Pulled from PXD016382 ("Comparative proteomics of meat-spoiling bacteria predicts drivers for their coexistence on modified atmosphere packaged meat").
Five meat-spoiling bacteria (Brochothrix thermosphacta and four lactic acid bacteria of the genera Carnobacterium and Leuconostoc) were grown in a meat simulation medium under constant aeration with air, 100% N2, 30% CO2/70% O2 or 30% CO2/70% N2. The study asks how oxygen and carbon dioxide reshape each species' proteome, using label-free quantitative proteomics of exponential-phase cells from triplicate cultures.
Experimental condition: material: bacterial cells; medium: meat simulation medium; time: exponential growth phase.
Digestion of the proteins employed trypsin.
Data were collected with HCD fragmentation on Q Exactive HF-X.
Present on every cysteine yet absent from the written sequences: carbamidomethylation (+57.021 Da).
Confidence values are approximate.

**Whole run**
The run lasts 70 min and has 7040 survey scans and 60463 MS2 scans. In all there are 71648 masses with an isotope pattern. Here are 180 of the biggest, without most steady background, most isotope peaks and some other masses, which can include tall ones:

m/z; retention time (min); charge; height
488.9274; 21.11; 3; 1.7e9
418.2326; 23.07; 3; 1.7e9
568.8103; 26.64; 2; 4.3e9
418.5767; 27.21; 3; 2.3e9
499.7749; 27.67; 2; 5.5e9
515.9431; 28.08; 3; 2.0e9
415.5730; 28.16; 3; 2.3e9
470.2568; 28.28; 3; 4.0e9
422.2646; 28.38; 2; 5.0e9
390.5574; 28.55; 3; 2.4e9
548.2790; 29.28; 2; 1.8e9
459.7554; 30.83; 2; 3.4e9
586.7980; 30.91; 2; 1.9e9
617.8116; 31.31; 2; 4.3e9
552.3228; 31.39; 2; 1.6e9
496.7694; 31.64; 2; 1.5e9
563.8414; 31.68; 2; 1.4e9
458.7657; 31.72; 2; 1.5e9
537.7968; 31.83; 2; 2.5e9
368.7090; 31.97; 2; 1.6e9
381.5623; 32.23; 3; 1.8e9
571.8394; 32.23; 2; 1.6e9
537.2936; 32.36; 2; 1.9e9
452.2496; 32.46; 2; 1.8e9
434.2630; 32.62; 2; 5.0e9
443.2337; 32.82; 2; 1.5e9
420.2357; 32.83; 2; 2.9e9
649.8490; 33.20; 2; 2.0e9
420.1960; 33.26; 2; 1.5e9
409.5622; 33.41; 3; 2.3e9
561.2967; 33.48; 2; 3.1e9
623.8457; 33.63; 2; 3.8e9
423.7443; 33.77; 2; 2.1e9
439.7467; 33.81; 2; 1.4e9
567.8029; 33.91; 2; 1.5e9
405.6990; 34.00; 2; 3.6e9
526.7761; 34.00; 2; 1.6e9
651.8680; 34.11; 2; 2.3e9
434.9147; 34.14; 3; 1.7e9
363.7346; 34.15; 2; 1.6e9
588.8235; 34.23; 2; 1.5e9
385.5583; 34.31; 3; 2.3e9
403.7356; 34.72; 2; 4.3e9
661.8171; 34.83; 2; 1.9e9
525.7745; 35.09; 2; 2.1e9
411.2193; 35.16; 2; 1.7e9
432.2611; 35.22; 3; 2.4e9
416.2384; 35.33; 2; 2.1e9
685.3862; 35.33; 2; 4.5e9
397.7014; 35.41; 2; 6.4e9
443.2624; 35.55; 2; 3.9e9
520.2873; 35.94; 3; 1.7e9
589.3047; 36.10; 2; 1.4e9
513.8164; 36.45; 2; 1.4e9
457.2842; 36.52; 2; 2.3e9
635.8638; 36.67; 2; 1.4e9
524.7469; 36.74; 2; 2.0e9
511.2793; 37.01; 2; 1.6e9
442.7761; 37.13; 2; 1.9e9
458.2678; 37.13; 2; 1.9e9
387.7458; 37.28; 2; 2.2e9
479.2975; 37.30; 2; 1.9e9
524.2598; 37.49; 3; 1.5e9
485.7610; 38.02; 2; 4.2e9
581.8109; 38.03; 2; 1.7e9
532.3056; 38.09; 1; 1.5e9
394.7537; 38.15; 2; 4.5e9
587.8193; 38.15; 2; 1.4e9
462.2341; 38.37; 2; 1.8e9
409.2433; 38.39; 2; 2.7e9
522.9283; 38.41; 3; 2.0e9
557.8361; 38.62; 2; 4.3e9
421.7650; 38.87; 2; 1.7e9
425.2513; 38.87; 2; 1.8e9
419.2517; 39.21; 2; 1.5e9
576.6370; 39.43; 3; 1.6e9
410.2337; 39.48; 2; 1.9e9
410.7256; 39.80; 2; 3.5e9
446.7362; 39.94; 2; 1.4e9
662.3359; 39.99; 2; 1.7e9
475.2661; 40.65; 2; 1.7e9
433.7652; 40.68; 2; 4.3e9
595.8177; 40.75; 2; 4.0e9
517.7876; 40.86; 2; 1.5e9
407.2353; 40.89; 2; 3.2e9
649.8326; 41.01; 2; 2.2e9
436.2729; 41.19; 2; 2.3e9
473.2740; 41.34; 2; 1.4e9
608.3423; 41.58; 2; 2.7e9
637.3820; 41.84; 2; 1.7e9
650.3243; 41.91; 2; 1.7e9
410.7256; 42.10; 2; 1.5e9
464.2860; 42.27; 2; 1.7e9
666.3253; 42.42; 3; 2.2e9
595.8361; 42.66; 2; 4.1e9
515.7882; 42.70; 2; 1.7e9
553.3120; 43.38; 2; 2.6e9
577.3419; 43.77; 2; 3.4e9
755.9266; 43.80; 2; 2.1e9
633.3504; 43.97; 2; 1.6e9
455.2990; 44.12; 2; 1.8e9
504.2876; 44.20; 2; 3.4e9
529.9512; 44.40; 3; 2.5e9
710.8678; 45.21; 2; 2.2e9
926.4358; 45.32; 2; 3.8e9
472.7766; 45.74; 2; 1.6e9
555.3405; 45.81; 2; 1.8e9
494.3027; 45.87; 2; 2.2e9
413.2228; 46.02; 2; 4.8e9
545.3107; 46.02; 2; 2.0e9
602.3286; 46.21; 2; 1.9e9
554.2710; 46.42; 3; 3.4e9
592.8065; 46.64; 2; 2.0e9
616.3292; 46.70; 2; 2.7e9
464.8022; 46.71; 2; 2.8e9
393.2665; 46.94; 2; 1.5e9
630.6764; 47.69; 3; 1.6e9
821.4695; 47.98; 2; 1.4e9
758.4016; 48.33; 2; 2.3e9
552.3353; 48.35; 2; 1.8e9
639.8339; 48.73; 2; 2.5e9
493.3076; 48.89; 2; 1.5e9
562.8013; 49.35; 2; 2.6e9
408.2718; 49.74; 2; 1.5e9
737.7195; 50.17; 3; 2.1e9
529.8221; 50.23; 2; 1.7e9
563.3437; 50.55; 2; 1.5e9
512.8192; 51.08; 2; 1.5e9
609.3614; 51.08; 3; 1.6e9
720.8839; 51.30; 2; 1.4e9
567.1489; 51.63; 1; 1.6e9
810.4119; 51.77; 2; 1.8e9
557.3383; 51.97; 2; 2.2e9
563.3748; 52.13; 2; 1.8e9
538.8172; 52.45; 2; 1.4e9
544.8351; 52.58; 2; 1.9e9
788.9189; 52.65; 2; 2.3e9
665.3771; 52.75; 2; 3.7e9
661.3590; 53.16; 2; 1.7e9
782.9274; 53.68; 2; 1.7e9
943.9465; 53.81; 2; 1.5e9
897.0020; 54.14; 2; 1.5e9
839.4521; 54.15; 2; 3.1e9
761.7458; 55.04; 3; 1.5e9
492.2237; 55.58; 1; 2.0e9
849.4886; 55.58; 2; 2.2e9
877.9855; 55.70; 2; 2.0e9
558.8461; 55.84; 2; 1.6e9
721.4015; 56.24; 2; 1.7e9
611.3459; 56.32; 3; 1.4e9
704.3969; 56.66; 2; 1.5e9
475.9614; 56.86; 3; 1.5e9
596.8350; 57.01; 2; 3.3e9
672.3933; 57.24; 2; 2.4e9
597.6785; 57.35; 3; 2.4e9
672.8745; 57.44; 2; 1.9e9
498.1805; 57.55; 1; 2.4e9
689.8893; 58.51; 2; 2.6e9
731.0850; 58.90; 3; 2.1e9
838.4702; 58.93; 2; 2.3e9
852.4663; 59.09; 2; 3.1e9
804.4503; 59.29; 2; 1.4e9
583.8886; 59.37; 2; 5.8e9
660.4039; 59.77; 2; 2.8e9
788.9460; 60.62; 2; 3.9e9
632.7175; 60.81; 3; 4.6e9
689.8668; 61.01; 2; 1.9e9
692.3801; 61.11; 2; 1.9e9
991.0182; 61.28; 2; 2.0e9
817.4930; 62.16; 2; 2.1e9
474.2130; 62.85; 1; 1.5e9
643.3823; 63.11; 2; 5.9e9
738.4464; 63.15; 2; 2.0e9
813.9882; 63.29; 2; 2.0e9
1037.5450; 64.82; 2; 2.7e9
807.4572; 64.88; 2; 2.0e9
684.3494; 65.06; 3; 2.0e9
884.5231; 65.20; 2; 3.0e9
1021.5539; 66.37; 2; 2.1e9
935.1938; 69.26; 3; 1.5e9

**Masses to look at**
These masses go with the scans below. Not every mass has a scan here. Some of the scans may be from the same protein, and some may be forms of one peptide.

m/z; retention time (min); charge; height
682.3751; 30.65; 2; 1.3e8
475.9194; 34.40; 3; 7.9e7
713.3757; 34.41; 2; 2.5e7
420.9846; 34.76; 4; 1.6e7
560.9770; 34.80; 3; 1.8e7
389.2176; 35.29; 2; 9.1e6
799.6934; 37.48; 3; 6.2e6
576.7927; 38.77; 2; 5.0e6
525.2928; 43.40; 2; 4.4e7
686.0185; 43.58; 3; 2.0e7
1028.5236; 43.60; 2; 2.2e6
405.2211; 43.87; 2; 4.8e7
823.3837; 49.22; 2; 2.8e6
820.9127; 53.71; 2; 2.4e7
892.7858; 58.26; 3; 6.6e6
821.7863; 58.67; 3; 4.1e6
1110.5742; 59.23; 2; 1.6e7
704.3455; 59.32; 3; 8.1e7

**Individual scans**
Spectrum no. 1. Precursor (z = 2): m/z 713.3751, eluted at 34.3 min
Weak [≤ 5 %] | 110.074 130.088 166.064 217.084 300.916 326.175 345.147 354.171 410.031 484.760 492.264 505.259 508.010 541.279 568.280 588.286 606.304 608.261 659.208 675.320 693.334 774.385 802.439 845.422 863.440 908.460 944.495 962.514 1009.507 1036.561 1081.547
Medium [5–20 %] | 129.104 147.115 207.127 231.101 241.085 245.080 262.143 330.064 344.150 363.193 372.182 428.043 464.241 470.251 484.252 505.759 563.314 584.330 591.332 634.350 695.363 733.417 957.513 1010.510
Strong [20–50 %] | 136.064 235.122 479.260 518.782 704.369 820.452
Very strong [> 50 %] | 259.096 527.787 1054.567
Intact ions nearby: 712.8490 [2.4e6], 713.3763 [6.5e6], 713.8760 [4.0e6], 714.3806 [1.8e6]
Call: EEIPHSVAVTTDK
Posterior probability: 99%
Next best: nothing close
From: GTPase Era (era, A0A2X0PX26)
Peak assignments: 147.115: y1+, 262.143: y2+, 363.193: y3+, 464.241: y4+, 563.314: y5+, 634.350: y6+, 733.417: y7+, 820.452: y8+, 957.513: y9+, 479.260: y9++, 1054.567: y10+, 527.787: y10++, 584.330: y11++, 259.096: b2+, 372.182: b3+, 693.334: b6+, 863.440: b8+, 962.514: b9+, 129.104: y1-H2O+, 130.088: y1-NH3+, 802.439: y8-H2O+, 470.251: y9-H2O++, 1036.561: y10-H2O+, 518.782: y10-H2O++, 241.085: b2-H2O+, 354.171: b3-H2O+, 588.286: b5-H2O+, 675.320: b6-H2O+, 774.385: b7-H2O+, 845.422: b8-H2O+, 944.495: b9-H2O+, 231.101: a2+, 704.369: precursor-H2O++, 207.127: PH-CO internal, 217.084: TD internal, 235.122: PH internal, 492.264: PHSVA internal, 591.332: PHSVAV internal, 110.074: H immonium

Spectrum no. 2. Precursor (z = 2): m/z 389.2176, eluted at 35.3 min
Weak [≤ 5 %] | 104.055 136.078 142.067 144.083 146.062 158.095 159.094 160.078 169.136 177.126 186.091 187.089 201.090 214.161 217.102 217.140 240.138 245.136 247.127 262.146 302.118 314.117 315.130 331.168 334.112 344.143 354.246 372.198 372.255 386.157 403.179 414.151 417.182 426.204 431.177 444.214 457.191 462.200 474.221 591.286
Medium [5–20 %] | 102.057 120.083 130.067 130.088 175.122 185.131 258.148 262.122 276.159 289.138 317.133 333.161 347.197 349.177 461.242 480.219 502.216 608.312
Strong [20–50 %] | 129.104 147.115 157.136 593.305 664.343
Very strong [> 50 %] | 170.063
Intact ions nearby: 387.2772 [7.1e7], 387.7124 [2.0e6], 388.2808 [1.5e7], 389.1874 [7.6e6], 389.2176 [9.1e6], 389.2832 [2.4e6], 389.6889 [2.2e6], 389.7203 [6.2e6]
Call: IAIMSDK
Posterior probability: 98%
Next best: nothing close
From: GTPase Era (era, A0A2X0PX26)
Peak assignments: 147.115: y1+, 262.146: y2+, 349.177: y3+, 480.219: y4+, 593.305: y5+, 664.343: y6+, 185.131: b2+, 129.104: y1-H2O+, 130.088: y1-NH3+, 331.168: y3-H2O+, 157.136: a2+, 334.112: MSD internal, 104.055: M immonium

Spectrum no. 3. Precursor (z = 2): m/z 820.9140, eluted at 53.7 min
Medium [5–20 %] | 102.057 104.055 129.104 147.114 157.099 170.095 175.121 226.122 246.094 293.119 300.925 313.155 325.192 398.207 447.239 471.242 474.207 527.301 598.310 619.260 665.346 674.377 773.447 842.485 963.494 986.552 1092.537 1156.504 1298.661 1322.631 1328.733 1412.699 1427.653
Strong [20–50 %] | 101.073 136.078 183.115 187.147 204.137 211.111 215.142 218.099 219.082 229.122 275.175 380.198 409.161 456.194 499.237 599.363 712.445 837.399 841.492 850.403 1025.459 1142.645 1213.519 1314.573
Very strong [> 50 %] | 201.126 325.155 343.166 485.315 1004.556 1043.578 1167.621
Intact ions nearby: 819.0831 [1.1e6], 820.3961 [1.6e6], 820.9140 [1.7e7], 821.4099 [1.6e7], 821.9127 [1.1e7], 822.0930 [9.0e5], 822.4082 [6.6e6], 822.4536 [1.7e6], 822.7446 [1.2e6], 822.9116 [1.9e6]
Call: EVNMYYELNPIAGK
Posterior probability: 99%
Next best: nothing close
From: Cof-type HAD-IIB family hydrolase (CNY62_08400, A0A1D2LX28)
Peak assignments: 147.114: y1+, 204.137: y2+, 275.175: y3+, 485.315: y5+, 599.363: y6+, 712.445: y7+, 841.492: y8+, 1004.556: y9+, 1167.621: y10+, 1298.661: y11+, 1412.699: y12+, 229.122: b2+, 343.166: b3+, 474.207: b4+, 129.104: y1-H2O+, 986.552: y9-H2O+, 211.111: b2-H2O+, 325.155: b3-H2O+, 456.194: b4-H2O+, 619.260: b5-H2O+, 102.057: a1+, 201.126: a2+, 218.099: NM-CO internal, 246.094: NM internal, 293.119: YE internal, 325.192: LNP internal, 409.161: NMY internal, 104.055: M immonium, 136.078: Y immonium
Probably mixed in: SPQWVGGGVVFGPTPR, 2+, precursor 820.94. Ions: 175.121: y1+, 313.155: b3+, 499.237: b4+, 527.301: y5+, 598.310: b5+, 773.447: y7+, 1043.578: y11+, 1142.645: y12+, 1328.733: y13+

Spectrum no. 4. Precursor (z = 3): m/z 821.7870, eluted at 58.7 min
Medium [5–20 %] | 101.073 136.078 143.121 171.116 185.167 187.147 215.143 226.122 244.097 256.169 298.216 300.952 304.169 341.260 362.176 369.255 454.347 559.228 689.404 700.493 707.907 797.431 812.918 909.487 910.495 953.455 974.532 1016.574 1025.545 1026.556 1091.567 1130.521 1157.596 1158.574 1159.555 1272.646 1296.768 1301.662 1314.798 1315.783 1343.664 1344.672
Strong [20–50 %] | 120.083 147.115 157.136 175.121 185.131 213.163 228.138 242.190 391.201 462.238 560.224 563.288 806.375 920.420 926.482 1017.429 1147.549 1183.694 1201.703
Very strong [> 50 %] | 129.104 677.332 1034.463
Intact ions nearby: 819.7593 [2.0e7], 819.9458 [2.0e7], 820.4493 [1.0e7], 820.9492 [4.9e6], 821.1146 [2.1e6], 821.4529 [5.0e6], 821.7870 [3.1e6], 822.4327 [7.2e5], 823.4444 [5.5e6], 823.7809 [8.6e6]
Call: IKVIFVDLDGTLLNNENTASER with an M+2 precursor
Posterior probability: 99%
Next best: nothing close
From: Cof-type HAD-IIB family hydrolase (CNY62_08400, A0A1D2LX28)
Peak assignments: 175.121: y1+, 304.169: y2+, 391.201: y3+, 462.238: y4+, 563.288: y5+, 677.332: y6+, 806.375: y7+, 920.420: y8+, 1034.463: y9+, 1147.549: y10+, 242.190: b2+, 341.260: b3+, 454.347: b4+, 700.493: b6+, 1201.703: b11+, 1314.798: b12+, 1017.429: y9-NH3+, 1130.521: y10-NH3+, 1343.664: y12-H2O+, 1183.694: b11-H2O+, 1296.768: b12-H2O+, 185.167: VI-CO internal, 187.147: TL-CO internal, 213.163: VI internal, 215.143: TL internal, 228.138: LN internal, 244.097: NE internal, 362.176: FVD internal, 120.083: F immonium, 1344.672: y12-H2O+ M+1

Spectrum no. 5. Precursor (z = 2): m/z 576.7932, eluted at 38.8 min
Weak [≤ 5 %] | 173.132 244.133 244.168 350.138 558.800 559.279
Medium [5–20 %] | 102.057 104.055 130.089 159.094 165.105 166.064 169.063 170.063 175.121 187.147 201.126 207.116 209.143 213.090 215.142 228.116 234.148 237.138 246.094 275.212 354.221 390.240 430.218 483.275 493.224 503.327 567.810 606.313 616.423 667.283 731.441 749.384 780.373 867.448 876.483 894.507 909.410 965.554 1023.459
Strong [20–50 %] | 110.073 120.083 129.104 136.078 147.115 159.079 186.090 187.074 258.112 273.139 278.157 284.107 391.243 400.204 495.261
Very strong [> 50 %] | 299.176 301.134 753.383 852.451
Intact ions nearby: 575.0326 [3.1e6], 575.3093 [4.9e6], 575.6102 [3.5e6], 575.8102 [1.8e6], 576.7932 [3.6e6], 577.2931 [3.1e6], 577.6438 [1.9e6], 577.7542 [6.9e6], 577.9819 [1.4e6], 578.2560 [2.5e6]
Call: YHVFICTGR
Posterior probability: 99%
Next best: nothing close
From: Cof-type HAD-IIB family hydrolase (CNY62_08400, A0A1D2LX28)
Peak assignments: 175.121: y1+, 493.224: y4+, 606.313: y5+, 753.383: y6+, 852.451: y7+, 495.261: y8++, 301.134: b2+, 400.204: b3+, 273.139: a2+, 110.073: H immonium, 120.083: F immonium, 136.078: Y immonium

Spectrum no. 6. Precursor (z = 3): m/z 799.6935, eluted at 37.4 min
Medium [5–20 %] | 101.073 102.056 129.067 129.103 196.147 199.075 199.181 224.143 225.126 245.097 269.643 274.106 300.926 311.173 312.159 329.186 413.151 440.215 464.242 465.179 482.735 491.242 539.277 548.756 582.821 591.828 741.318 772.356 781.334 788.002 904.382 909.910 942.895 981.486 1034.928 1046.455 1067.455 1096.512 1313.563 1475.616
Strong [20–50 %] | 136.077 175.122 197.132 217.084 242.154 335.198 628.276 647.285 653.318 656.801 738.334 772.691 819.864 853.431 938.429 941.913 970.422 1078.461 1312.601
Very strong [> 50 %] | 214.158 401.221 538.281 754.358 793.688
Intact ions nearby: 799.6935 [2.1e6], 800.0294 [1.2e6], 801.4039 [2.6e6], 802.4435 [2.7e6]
Call: QLSEGPM[Oxidation]YYSEDQVTDHPER
Posterior probability: 99%
Next best: nothing close
From: GTPase Era (era, A0A2X0PX26)
Peak assignments: 175.122: y1+, 401.221: y3+, 538.281: y4+, 269.643: y4++, 653.318: y5+, 754.358: y6+, 853.431: y7+, 981.486: y8+, 491.242: y8++, 1096.512: y9+, 548.756: y9++, 1312.601: y11+, 656.801: y11++, 738.334: y12++, 819.864: y13++, 941.913: y15++, 970.422: y16++, 1078.461: y18++, 242.154: b2+, 329.186: b3+, 482.735: y8-NH3++, 909.910: y15-CH4SO++, 938.429: y16-CH4SO++, 1046.455: y18-CH4SO++, 224.143: b2-H2O+, 225.126: b2-NH3+, 311.173: b3-H2O+, 312.159: b3-NH3+, 440.215: b4-H2O+, 1067.455: b9-H2O+, 101.073: a1+, 214.158: a2+, 793.688: precursor-H2O+++, 199.075: SE-H2O internal, 217.084: SE internal, 245.097: PM[Oxidation] internal, 274.106: SEG internal, 102.056: E immonium, 136.077: Y immonium

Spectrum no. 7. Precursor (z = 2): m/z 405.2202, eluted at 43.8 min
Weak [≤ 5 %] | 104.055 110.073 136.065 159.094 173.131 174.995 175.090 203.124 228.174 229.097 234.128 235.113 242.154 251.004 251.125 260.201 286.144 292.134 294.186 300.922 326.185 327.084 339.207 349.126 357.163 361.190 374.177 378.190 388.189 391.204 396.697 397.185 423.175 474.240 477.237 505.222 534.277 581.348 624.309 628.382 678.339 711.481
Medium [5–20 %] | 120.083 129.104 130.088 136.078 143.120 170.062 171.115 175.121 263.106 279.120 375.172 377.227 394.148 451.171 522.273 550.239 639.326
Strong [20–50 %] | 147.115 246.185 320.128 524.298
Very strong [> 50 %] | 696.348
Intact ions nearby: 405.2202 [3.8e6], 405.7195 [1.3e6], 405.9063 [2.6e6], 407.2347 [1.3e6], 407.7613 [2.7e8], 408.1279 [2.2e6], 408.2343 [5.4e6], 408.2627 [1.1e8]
Call: LGDFMVK
Posterior probability: 99%
Next best: nothing close
From: GTPase Era (era, A0A2X0PX26)
Peak assignments: 147.115: y1+, 246.185: y2+, 377.227: y3+, 524.298: y4+, 639.326: y5+, 696.348: y6+, 171.115: b2+, 286.144: b3+, 129.104: y1-H2O+, 130.088: y1-NH3+, 228.174: y2-H2O+, 678.339: y6-H2O+, 143.120: a2+, 235.113: DF-CO internal, 251.125: FM-CO internal, 263.106: DF internal, 279.120: FM internal, 320.128: GDF internal, 378.190: FMV internal, 394.148: DFM internal, 451.171: GDFM internal, 104.055: M immonium, 120.083: F immonium

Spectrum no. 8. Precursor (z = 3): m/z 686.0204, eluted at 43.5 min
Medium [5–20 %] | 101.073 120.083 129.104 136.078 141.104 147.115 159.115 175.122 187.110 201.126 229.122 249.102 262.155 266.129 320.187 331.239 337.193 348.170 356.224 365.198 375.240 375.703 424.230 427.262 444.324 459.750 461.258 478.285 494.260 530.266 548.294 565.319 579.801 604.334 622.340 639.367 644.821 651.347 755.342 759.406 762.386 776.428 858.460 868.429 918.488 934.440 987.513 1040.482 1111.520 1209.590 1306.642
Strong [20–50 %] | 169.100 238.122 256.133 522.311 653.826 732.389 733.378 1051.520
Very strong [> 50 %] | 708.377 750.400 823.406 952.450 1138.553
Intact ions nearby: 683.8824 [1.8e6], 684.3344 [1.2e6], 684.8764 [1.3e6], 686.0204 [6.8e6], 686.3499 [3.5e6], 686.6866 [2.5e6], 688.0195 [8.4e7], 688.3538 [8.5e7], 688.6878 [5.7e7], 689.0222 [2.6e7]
Call: QHVLSGQPASVEDGEFLSR
Posterior probability: 99%
Next best: nothing close
From: Cof-type HAD-IIB family hydrolase (CNY62_08400, A0A1D2LX28)
Peak assignments: 175.122: y1+, 262.155: y2+, 375.240: y3+, 522.311: y4+, 708.377: y6+, 823.406: y7+, 952.450: y8+, 1051.520: y9+, 1138.553: y10+, 1209.590: y11+, 1306.642: y12+, 653.826: y12++, 266.129: b2+, 365.198: b3+, 478.285: b4+, 565.319: b5+, 622.340: b6+, 750.400: b7+, 375.703: b7++, 424.230: b8++, 918.488: b9+, 459.750: b9++, 934.440: y8-H2O+, 644.821: y12-H2O++, 249.102: b2-NH3+, 348.170: b3-NH3+, 461.258: b4-NH3+, 548.294: b5-NH3+, 604.334: b6-H2O+, 732.389: b7-H2O+, 733.378: b7-NH3+, 987.513: b10-H2O+, 494.260: b10-H2O++, 101.073: a1+, 141.104: PA-CO internal, 159.115: SV-CO internal, 169.100: PA internal, 187.110: SV internal, 201.126: LS internal, 229.122: VE internal, 238.122: PAS-H2O internal, 256.133: PAS internal, 120.083: F immonium

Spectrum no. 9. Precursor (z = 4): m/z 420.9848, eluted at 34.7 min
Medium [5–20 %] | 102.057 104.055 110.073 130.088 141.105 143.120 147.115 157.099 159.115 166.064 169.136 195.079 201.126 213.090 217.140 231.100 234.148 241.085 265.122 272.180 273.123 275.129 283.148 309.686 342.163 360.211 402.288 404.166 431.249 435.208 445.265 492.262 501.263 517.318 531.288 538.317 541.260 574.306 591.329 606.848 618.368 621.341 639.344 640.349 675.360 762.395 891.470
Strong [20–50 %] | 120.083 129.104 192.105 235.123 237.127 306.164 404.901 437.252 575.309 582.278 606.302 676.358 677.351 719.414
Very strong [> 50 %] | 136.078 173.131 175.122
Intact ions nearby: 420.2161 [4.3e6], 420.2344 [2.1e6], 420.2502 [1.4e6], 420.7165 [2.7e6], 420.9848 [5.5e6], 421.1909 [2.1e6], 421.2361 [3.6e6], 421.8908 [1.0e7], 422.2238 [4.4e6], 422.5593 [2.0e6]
Relative to scan 1, the neutral mass is about 255.17 Da heavier. Moved by the same mass, divided by the ion's charge: scan 1's y1+ to 402.288 (y3+ here), y2+ to 517.318 (y4+ here), y3+ to 618.368 (y5+ here), y4+ to 719.414 (y6+ here), y9++ to 606.848 (y11++ here).
Call: EEIPHSVAVTTDKVR
Posterior probability: 99%
Next best: nothing close
From: GTPase Era (era, A0A2X0PX26)
Peak assignments: 175.122: y1+, 402.288: y3+, 517.318: y4+, 618.368: y5+, 309.686: y5++, 719.414: y6+, 360.211: y6++, 445.265: y8++, 538.317: y10++, 606.848: y11++, 404.901: y11+++, 437.252: y12+++, 606.302: b5+, 241.085: b2-H2O+, 102.057: a1+, 231.100: a2+, 492.262: PHSVA internal, 110.073: H immonium

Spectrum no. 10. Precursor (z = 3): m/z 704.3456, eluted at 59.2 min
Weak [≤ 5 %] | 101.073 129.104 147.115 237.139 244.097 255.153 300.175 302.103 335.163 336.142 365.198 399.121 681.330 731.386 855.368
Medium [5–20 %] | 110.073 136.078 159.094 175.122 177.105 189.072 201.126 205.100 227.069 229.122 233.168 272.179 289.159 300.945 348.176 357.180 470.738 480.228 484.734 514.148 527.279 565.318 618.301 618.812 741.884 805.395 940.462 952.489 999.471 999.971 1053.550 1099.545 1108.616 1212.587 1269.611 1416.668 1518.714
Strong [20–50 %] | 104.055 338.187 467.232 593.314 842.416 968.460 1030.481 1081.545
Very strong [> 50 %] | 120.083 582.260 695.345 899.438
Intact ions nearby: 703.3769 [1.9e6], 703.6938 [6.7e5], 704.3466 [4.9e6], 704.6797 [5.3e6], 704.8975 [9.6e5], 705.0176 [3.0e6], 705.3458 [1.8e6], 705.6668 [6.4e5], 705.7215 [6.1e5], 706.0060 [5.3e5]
Call: IDQVHPDYLMGFIDEYR
Posterior probability: 99%
Next best: nothing close
From: GTPase Era (era, A0A2X0PX26)
Peak assignments: 175.122: y1+, 338.187: y2+, 467.232: y3+, 582.260: y4+, 695.345: y5+, 348.176: y5++, 842.416: y6+, 899.438: y7+, 1030.481: y8+, 1518.714: y12+, 999.471: y16++, 229.122: b2+, 357.180: b3+, 593.314: b5+, 805.395: b7+, 968.460: b8+, 484.734: b8++, 1081.545: b9+, 1212.587: b10+, 1269.611: b11+, 201.126: a2+, 565.318: a5+, 940.462: a8+, 1053.550: a9+, 177.105: GF-CO internal, 189.072: MG internal, 205.100: GF internal, 237.139: VH internal, 244.097: DQ internal, 336.142: MGF internal, 365.198: QVH internal, 480.228: DQVH internal, 101.073: Q immonium, 104.055: M immonium, 110.073: H immonium, 120.083: F immonium, 136.078: Y immonium, 999.971: y16++ M+1

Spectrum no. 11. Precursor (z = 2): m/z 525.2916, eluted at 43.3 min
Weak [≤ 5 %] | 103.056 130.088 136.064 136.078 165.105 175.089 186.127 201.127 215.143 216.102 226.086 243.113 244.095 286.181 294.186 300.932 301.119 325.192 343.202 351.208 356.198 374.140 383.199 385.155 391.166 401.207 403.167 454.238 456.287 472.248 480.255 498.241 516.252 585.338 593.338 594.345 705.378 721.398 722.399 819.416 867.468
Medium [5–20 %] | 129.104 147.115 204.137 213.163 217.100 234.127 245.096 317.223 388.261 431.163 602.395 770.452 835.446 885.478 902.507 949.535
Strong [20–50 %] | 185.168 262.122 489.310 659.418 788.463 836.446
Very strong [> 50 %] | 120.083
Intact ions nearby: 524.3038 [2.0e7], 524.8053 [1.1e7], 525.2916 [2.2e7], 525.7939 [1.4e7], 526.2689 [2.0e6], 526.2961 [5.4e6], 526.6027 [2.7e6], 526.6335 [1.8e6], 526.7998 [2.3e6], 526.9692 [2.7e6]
Call: FNEGLTALGK
Posterior probability: 99%
Next best: nothing close
From: Cof-type HAD-IIB family hydrolase (CNY62_08400, A0A1D2LX28)
Peak assignments: 147.115: y1+, 204.137: y2+, 317.223: y3+, 388.261: y4+, 489.310: y5+, 602.395: y6+, 659.418: y7+, 788.463: y8+, 902.507: y9+, 262.122: b2+, 391.166: b3+, 129.104: y1-H2O+, 130.088: y1-NH3+, 186.127: y2-H2O+, 770.452: y8-H2O+, 885.478: y9-NH3+, 245.096: b2-NH3+, 374.140: b3-NH3+, 431.163: b4-NH3+, 234.127: a2+, 215.143: LT internal, 216.102: NE-CO internal, 226.086: NE-H2O internal, 244.095: NE internal, 286.181: LTA internal, 301.119: NEG internal, 343.202: GLTA internal, 401.207: EGLT internal, 120.083: F immonium

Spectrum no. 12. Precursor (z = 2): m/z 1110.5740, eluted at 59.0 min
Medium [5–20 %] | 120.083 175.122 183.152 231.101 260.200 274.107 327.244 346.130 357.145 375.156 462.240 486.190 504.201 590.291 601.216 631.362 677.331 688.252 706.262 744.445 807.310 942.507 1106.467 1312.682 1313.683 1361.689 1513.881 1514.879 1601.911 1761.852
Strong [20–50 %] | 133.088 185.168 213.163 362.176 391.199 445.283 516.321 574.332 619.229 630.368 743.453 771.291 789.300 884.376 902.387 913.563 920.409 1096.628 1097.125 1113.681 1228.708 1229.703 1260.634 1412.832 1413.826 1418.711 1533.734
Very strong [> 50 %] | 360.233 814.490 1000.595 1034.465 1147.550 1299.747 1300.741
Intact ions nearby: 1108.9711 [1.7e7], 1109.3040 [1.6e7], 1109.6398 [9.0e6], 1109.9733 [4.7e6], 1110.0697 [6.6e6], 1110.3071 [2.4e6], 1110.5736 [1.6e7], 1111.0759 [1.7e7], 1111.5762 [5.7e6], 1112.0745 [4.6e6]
Call: VIFVDLDGTLLNNENTASER
Posterior probability: 99%
Next best: nothing close
From: Cof-type HAD-IIB family hydrolase (CNY62_08400, A0A1D2LX28)
Peak assignments: 175.122: y1+, 391.199: y3+, 462.240: y4+, 677.331: y6+, 1034.465: y9+, 1147.550: y10+, 1260.634: y11+, 1361.689: y12+, 1418.711: y13+, 1533.734: y14+, 1761.852: y16+, 213.163: b2+, 360.233: b3+, 574.332: b5+, 1300.741: b12+, 942.507: b9-H2O+, 185.168: a2+, 362.176: FVD internal, 120.083: F immonium
Probably mixed in: SGETEDSTIADISVALNAGQIK, 2+, precursor 1110.06. Ions: 260.200: y2+, 274.107: b3+, 375.156: b4+, 445.283: y4+, 504.201: b5+, 516.321: y5+, 619.229: b6+, 630.368: y6+, 706.262: b7+, 743.453: y7+, 807.310: b8+, 814.490: y8+, 913.563: y9+, 1000.595: y10+, 1106.467: b11+, 1113.681: y11+, 1228.708: y12+, 1299.747: y13+, 1412.832: y14+, 1513.881: y15+

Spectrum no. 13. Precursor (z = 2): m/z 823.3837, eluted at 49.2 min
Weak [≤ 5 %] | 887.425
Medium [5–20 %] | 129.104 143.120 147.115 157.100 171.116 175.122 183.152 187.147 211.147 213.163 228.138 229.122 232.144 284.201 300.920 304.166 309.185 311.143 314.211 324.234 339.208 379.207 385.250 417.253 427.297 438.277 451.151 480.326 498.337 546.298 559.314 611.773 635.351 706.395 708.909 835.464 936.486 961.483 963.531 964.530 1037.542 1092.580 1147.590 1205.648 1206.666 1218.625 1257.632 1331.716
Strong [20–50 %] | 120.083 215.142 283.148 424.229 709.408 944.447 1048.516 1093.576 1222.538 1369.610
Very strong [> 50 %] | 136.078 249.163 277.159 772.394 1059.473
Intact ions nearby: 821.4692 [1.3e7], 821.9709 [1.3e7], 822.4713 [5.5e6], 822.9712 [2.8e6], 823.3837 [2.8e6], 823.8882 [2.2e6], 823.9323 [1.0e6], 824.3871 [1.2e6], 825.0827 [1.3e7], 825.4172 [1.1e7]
Call: IYFYN[Deamidated]GDPEEIER
Posterior probability: 99%
Next best: nothing close
From: Cof-type HAD-IIB family hydrolase (CNY62_08400, A0A1D2LX28)
Peak assignments: 175.122: y1+, 304.166: y2+, 417.253: y3+, 546.298: y4+, 772.394: y6+, 887.425: y7+, 944.447: y8+, 1059.473: y9+, 1222.538: y10+, 611.773: y10++, 1369.610: y11+, 277.159: b2+, 424.229: b3+, 249.163: a2+, 283.148: YF-CO internal, 311.143: YF internal, 451.151: YN[Deamidated]GD internal, 120.083: F immonium, 136.078: Y immonium

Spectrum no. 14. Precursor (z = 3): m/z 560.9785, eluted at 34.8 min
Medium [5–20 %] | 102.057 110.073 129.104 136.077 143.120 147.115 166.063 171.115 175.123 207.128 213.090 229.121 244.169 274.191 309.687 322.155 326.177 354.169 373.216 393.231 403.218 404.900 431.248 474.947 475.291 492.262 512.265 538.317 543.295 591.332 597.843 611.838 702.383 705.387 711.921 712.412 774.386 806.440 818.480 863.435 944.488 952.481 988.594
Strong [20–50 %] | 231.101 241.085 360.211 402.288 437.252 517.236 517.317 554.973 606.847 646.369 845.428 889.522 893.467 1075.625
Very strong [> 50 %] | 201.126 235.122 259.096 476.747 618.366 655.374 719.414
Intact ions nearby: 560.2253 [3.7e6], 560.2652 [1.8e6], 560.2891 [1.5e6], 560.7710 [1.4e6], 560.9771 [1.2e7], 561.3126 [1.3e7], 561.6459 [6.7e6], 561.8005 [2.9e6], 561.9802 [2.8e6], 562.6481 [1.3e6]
The same neutral mass as scan 9, in a different charge state and at about the same time. The peaks in common include scan 9's y4+, y5+, y5++, y6+, y6++, y10++, y11++ and y12+++.
Call: EEIPHSVAVTTDKVR
Posterior probability: 99%
Next best: nothing close
From: GTPase Era (era, A0A2X0PX26)
Peak assignments: 175.123: y1+, 274.191: y2+, 402.288: y3+, 517.317: y4+, 618.366: y5+, 309.687: y5++, 719.414: y6+, 360.211: y6++, 818.480: y7+, 889.522: y8+, 988.594: y9+, 1075.625: y10+, 538.317: y10++, 606.847: y11++, 655.374: y12++, 437.252: y12+++, 711.921: y13++, 474.947: y13+++, 259.096: b2+, 863.435: b8+, 702.383: y6-NH3+, 597.843: y11-H2O++, 646.369: y12-H2O++, 241.085: b2-H2O+, 354.169: b3-H2O+, 774.386: b7-H2O+, 845.428: b8-H2O+, 944.488: b9-H2O+, 102.057: a1+, 231.101: a2+, 554.973: precursor-H2O+++, 143.120: VA-CO internal, 171.115: VA internal, 201.126: VT internal, 207.128: PH-CO internal, 235.122: PH internal, 322.155: PHS internal, 373.216: AVTT internal, 492.262: PHSVA internal, 591.332: PHSVAV internal, 110.073: H immonium
Probably mixed in: DLSTTEIQSK, 2+, precursor 561.30. Ions: 147.115: y1+, 229.121: b2+, 475.291: y4+, 705.387: y6+, 806.440: y7+, 893.467: y8+

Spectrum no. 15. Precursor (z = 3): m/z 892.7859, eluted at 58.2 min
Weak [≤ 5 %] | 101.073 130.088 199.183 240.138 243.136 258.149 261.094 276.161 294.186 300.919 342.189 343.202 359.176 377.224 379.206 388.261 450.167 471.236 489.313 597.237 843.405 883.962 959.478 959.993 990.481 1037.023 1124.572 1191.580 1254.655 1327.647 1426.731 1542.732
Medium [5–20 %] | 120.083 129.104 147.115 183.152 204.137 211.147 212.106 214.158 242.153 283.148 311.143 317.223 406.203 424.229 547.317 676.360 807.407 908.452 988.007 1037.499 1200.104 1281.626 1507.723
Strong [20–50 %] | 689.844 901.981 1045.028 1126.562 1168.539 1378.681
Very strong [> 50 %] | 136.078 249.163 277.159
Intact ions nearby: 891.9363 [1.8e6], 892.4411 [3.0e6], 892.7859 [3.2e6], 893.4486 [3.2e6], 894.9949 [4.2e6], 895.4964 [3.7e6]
Call: IYFYNGDPEEIERFNEGLTALGK with an M+1 precursor
Posterior probability: 99%
Next best: nothing close
From: Cof-type HAD-IIB family hydrolase (CNY62_08400, A0A1D2LX28)
Peak assignments: 147.115: y1+, 204.137: y2+, 317.223: y3+, 388.261: y4+, 489.313: y5+, 901.981: y16++, 988.007: y18++, 1045.028: y19++, 1126.562: y20++, 1200.104: y21++, 1281.626: y22++, 277.159: b2+, 424.229: b3+, 129.104: y1-H2O+, 130.088: y1-NH3+, 1191.580: y21-NH3++, 249.163: a2+, 242.153: ALG internal, 243.136: EI internal, 283.148: YF-CO internal, 311.143: YF internal, 343.202: GLTA internal, 450.167: YNGD internal, 120.083: F immonium, 136.078: Y immonium

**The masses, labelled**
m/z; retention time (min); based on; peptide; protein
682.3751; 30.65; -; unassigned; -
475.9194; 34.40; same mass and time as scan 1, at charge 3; EEIPHSVAVTTDK; era
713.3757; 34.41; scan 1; EEIPHSVAVTTDK; era
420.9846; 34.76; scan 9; EEIPHSVAVTTDKVR; era
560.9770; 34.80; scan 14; EEIPHSVAVTTDKVR; era
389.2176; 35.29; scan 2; IAIMSDK; era
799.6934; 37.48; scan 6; QLSEGPM[Oxidation]YYSEDQVTDHPER; era
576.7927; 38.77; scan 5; YHVFICTGR; Cof-type HAD-IIB family hydrolase (A0A1D2LX28)
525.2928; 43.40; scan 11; FNEGLTALGK; Cof-type HAD-IIB family hydrolase (A0A1D2LX28)
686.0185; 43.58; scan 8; QHVLSGQPASVEDGEFLSR; Cof-type HAD-IIB family hydrolase (A0A1D2LX28)
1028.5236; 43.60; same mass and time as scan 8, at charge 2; QHVLSGQPASVEDGEFLSR; Cof-type HAD-IIB family hydrolase (A0A1D2LX28)
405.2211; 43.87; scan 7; LGDFMVK; era
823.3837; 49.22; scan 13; IYFYN[Deamidated]GDPEEIER; Cof-type HAD-IIB family hydrolase (A0A1D2LX28)
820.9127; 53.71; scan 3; EVNMYYELNPIAGK; Cof-type HAD-IIB family hydrolase (A0A1D2LX28)
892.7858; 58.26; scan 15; IYFYNGDPEEIERFNEGLTALGK with an M+1 precursor; Cof-type HAD-IIB family hydrolase (A0A1D2LX28)
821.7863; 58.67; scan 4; IKVIFVDLDGTLLNNENTASER with an M+2 precursor; Cof-type HAD-IIB family hydrolase (A0A1D2LX28)
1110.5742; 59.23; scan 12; VIFVDLDGTLLNNENTASER; Cof-type HAD-IIB family hydrolase (A0A1D2LX28)
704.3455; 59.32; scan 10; IDQVHPDYLMGFIDEYR; era

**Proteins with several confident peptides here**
- Scans 1, 2, 6, 7, 9, 10 and 14: 6 peptides of GTPase Era (era, A0A2X0PX26). These scans cover residues 33-39, 73-79, 128-144, 173-192 and 209-223 of its 304 residues.
- Scans 3, 4, 5, 8, 11, 12, 13 and 15: 8 peptides of Cof-type HAD-IIB family hydrolase (CNY62_08400, A0A1D2LX28). These scans cover residues 6-27, 40-48, 100-113, 126-144 and 167-189 of its 285 residues.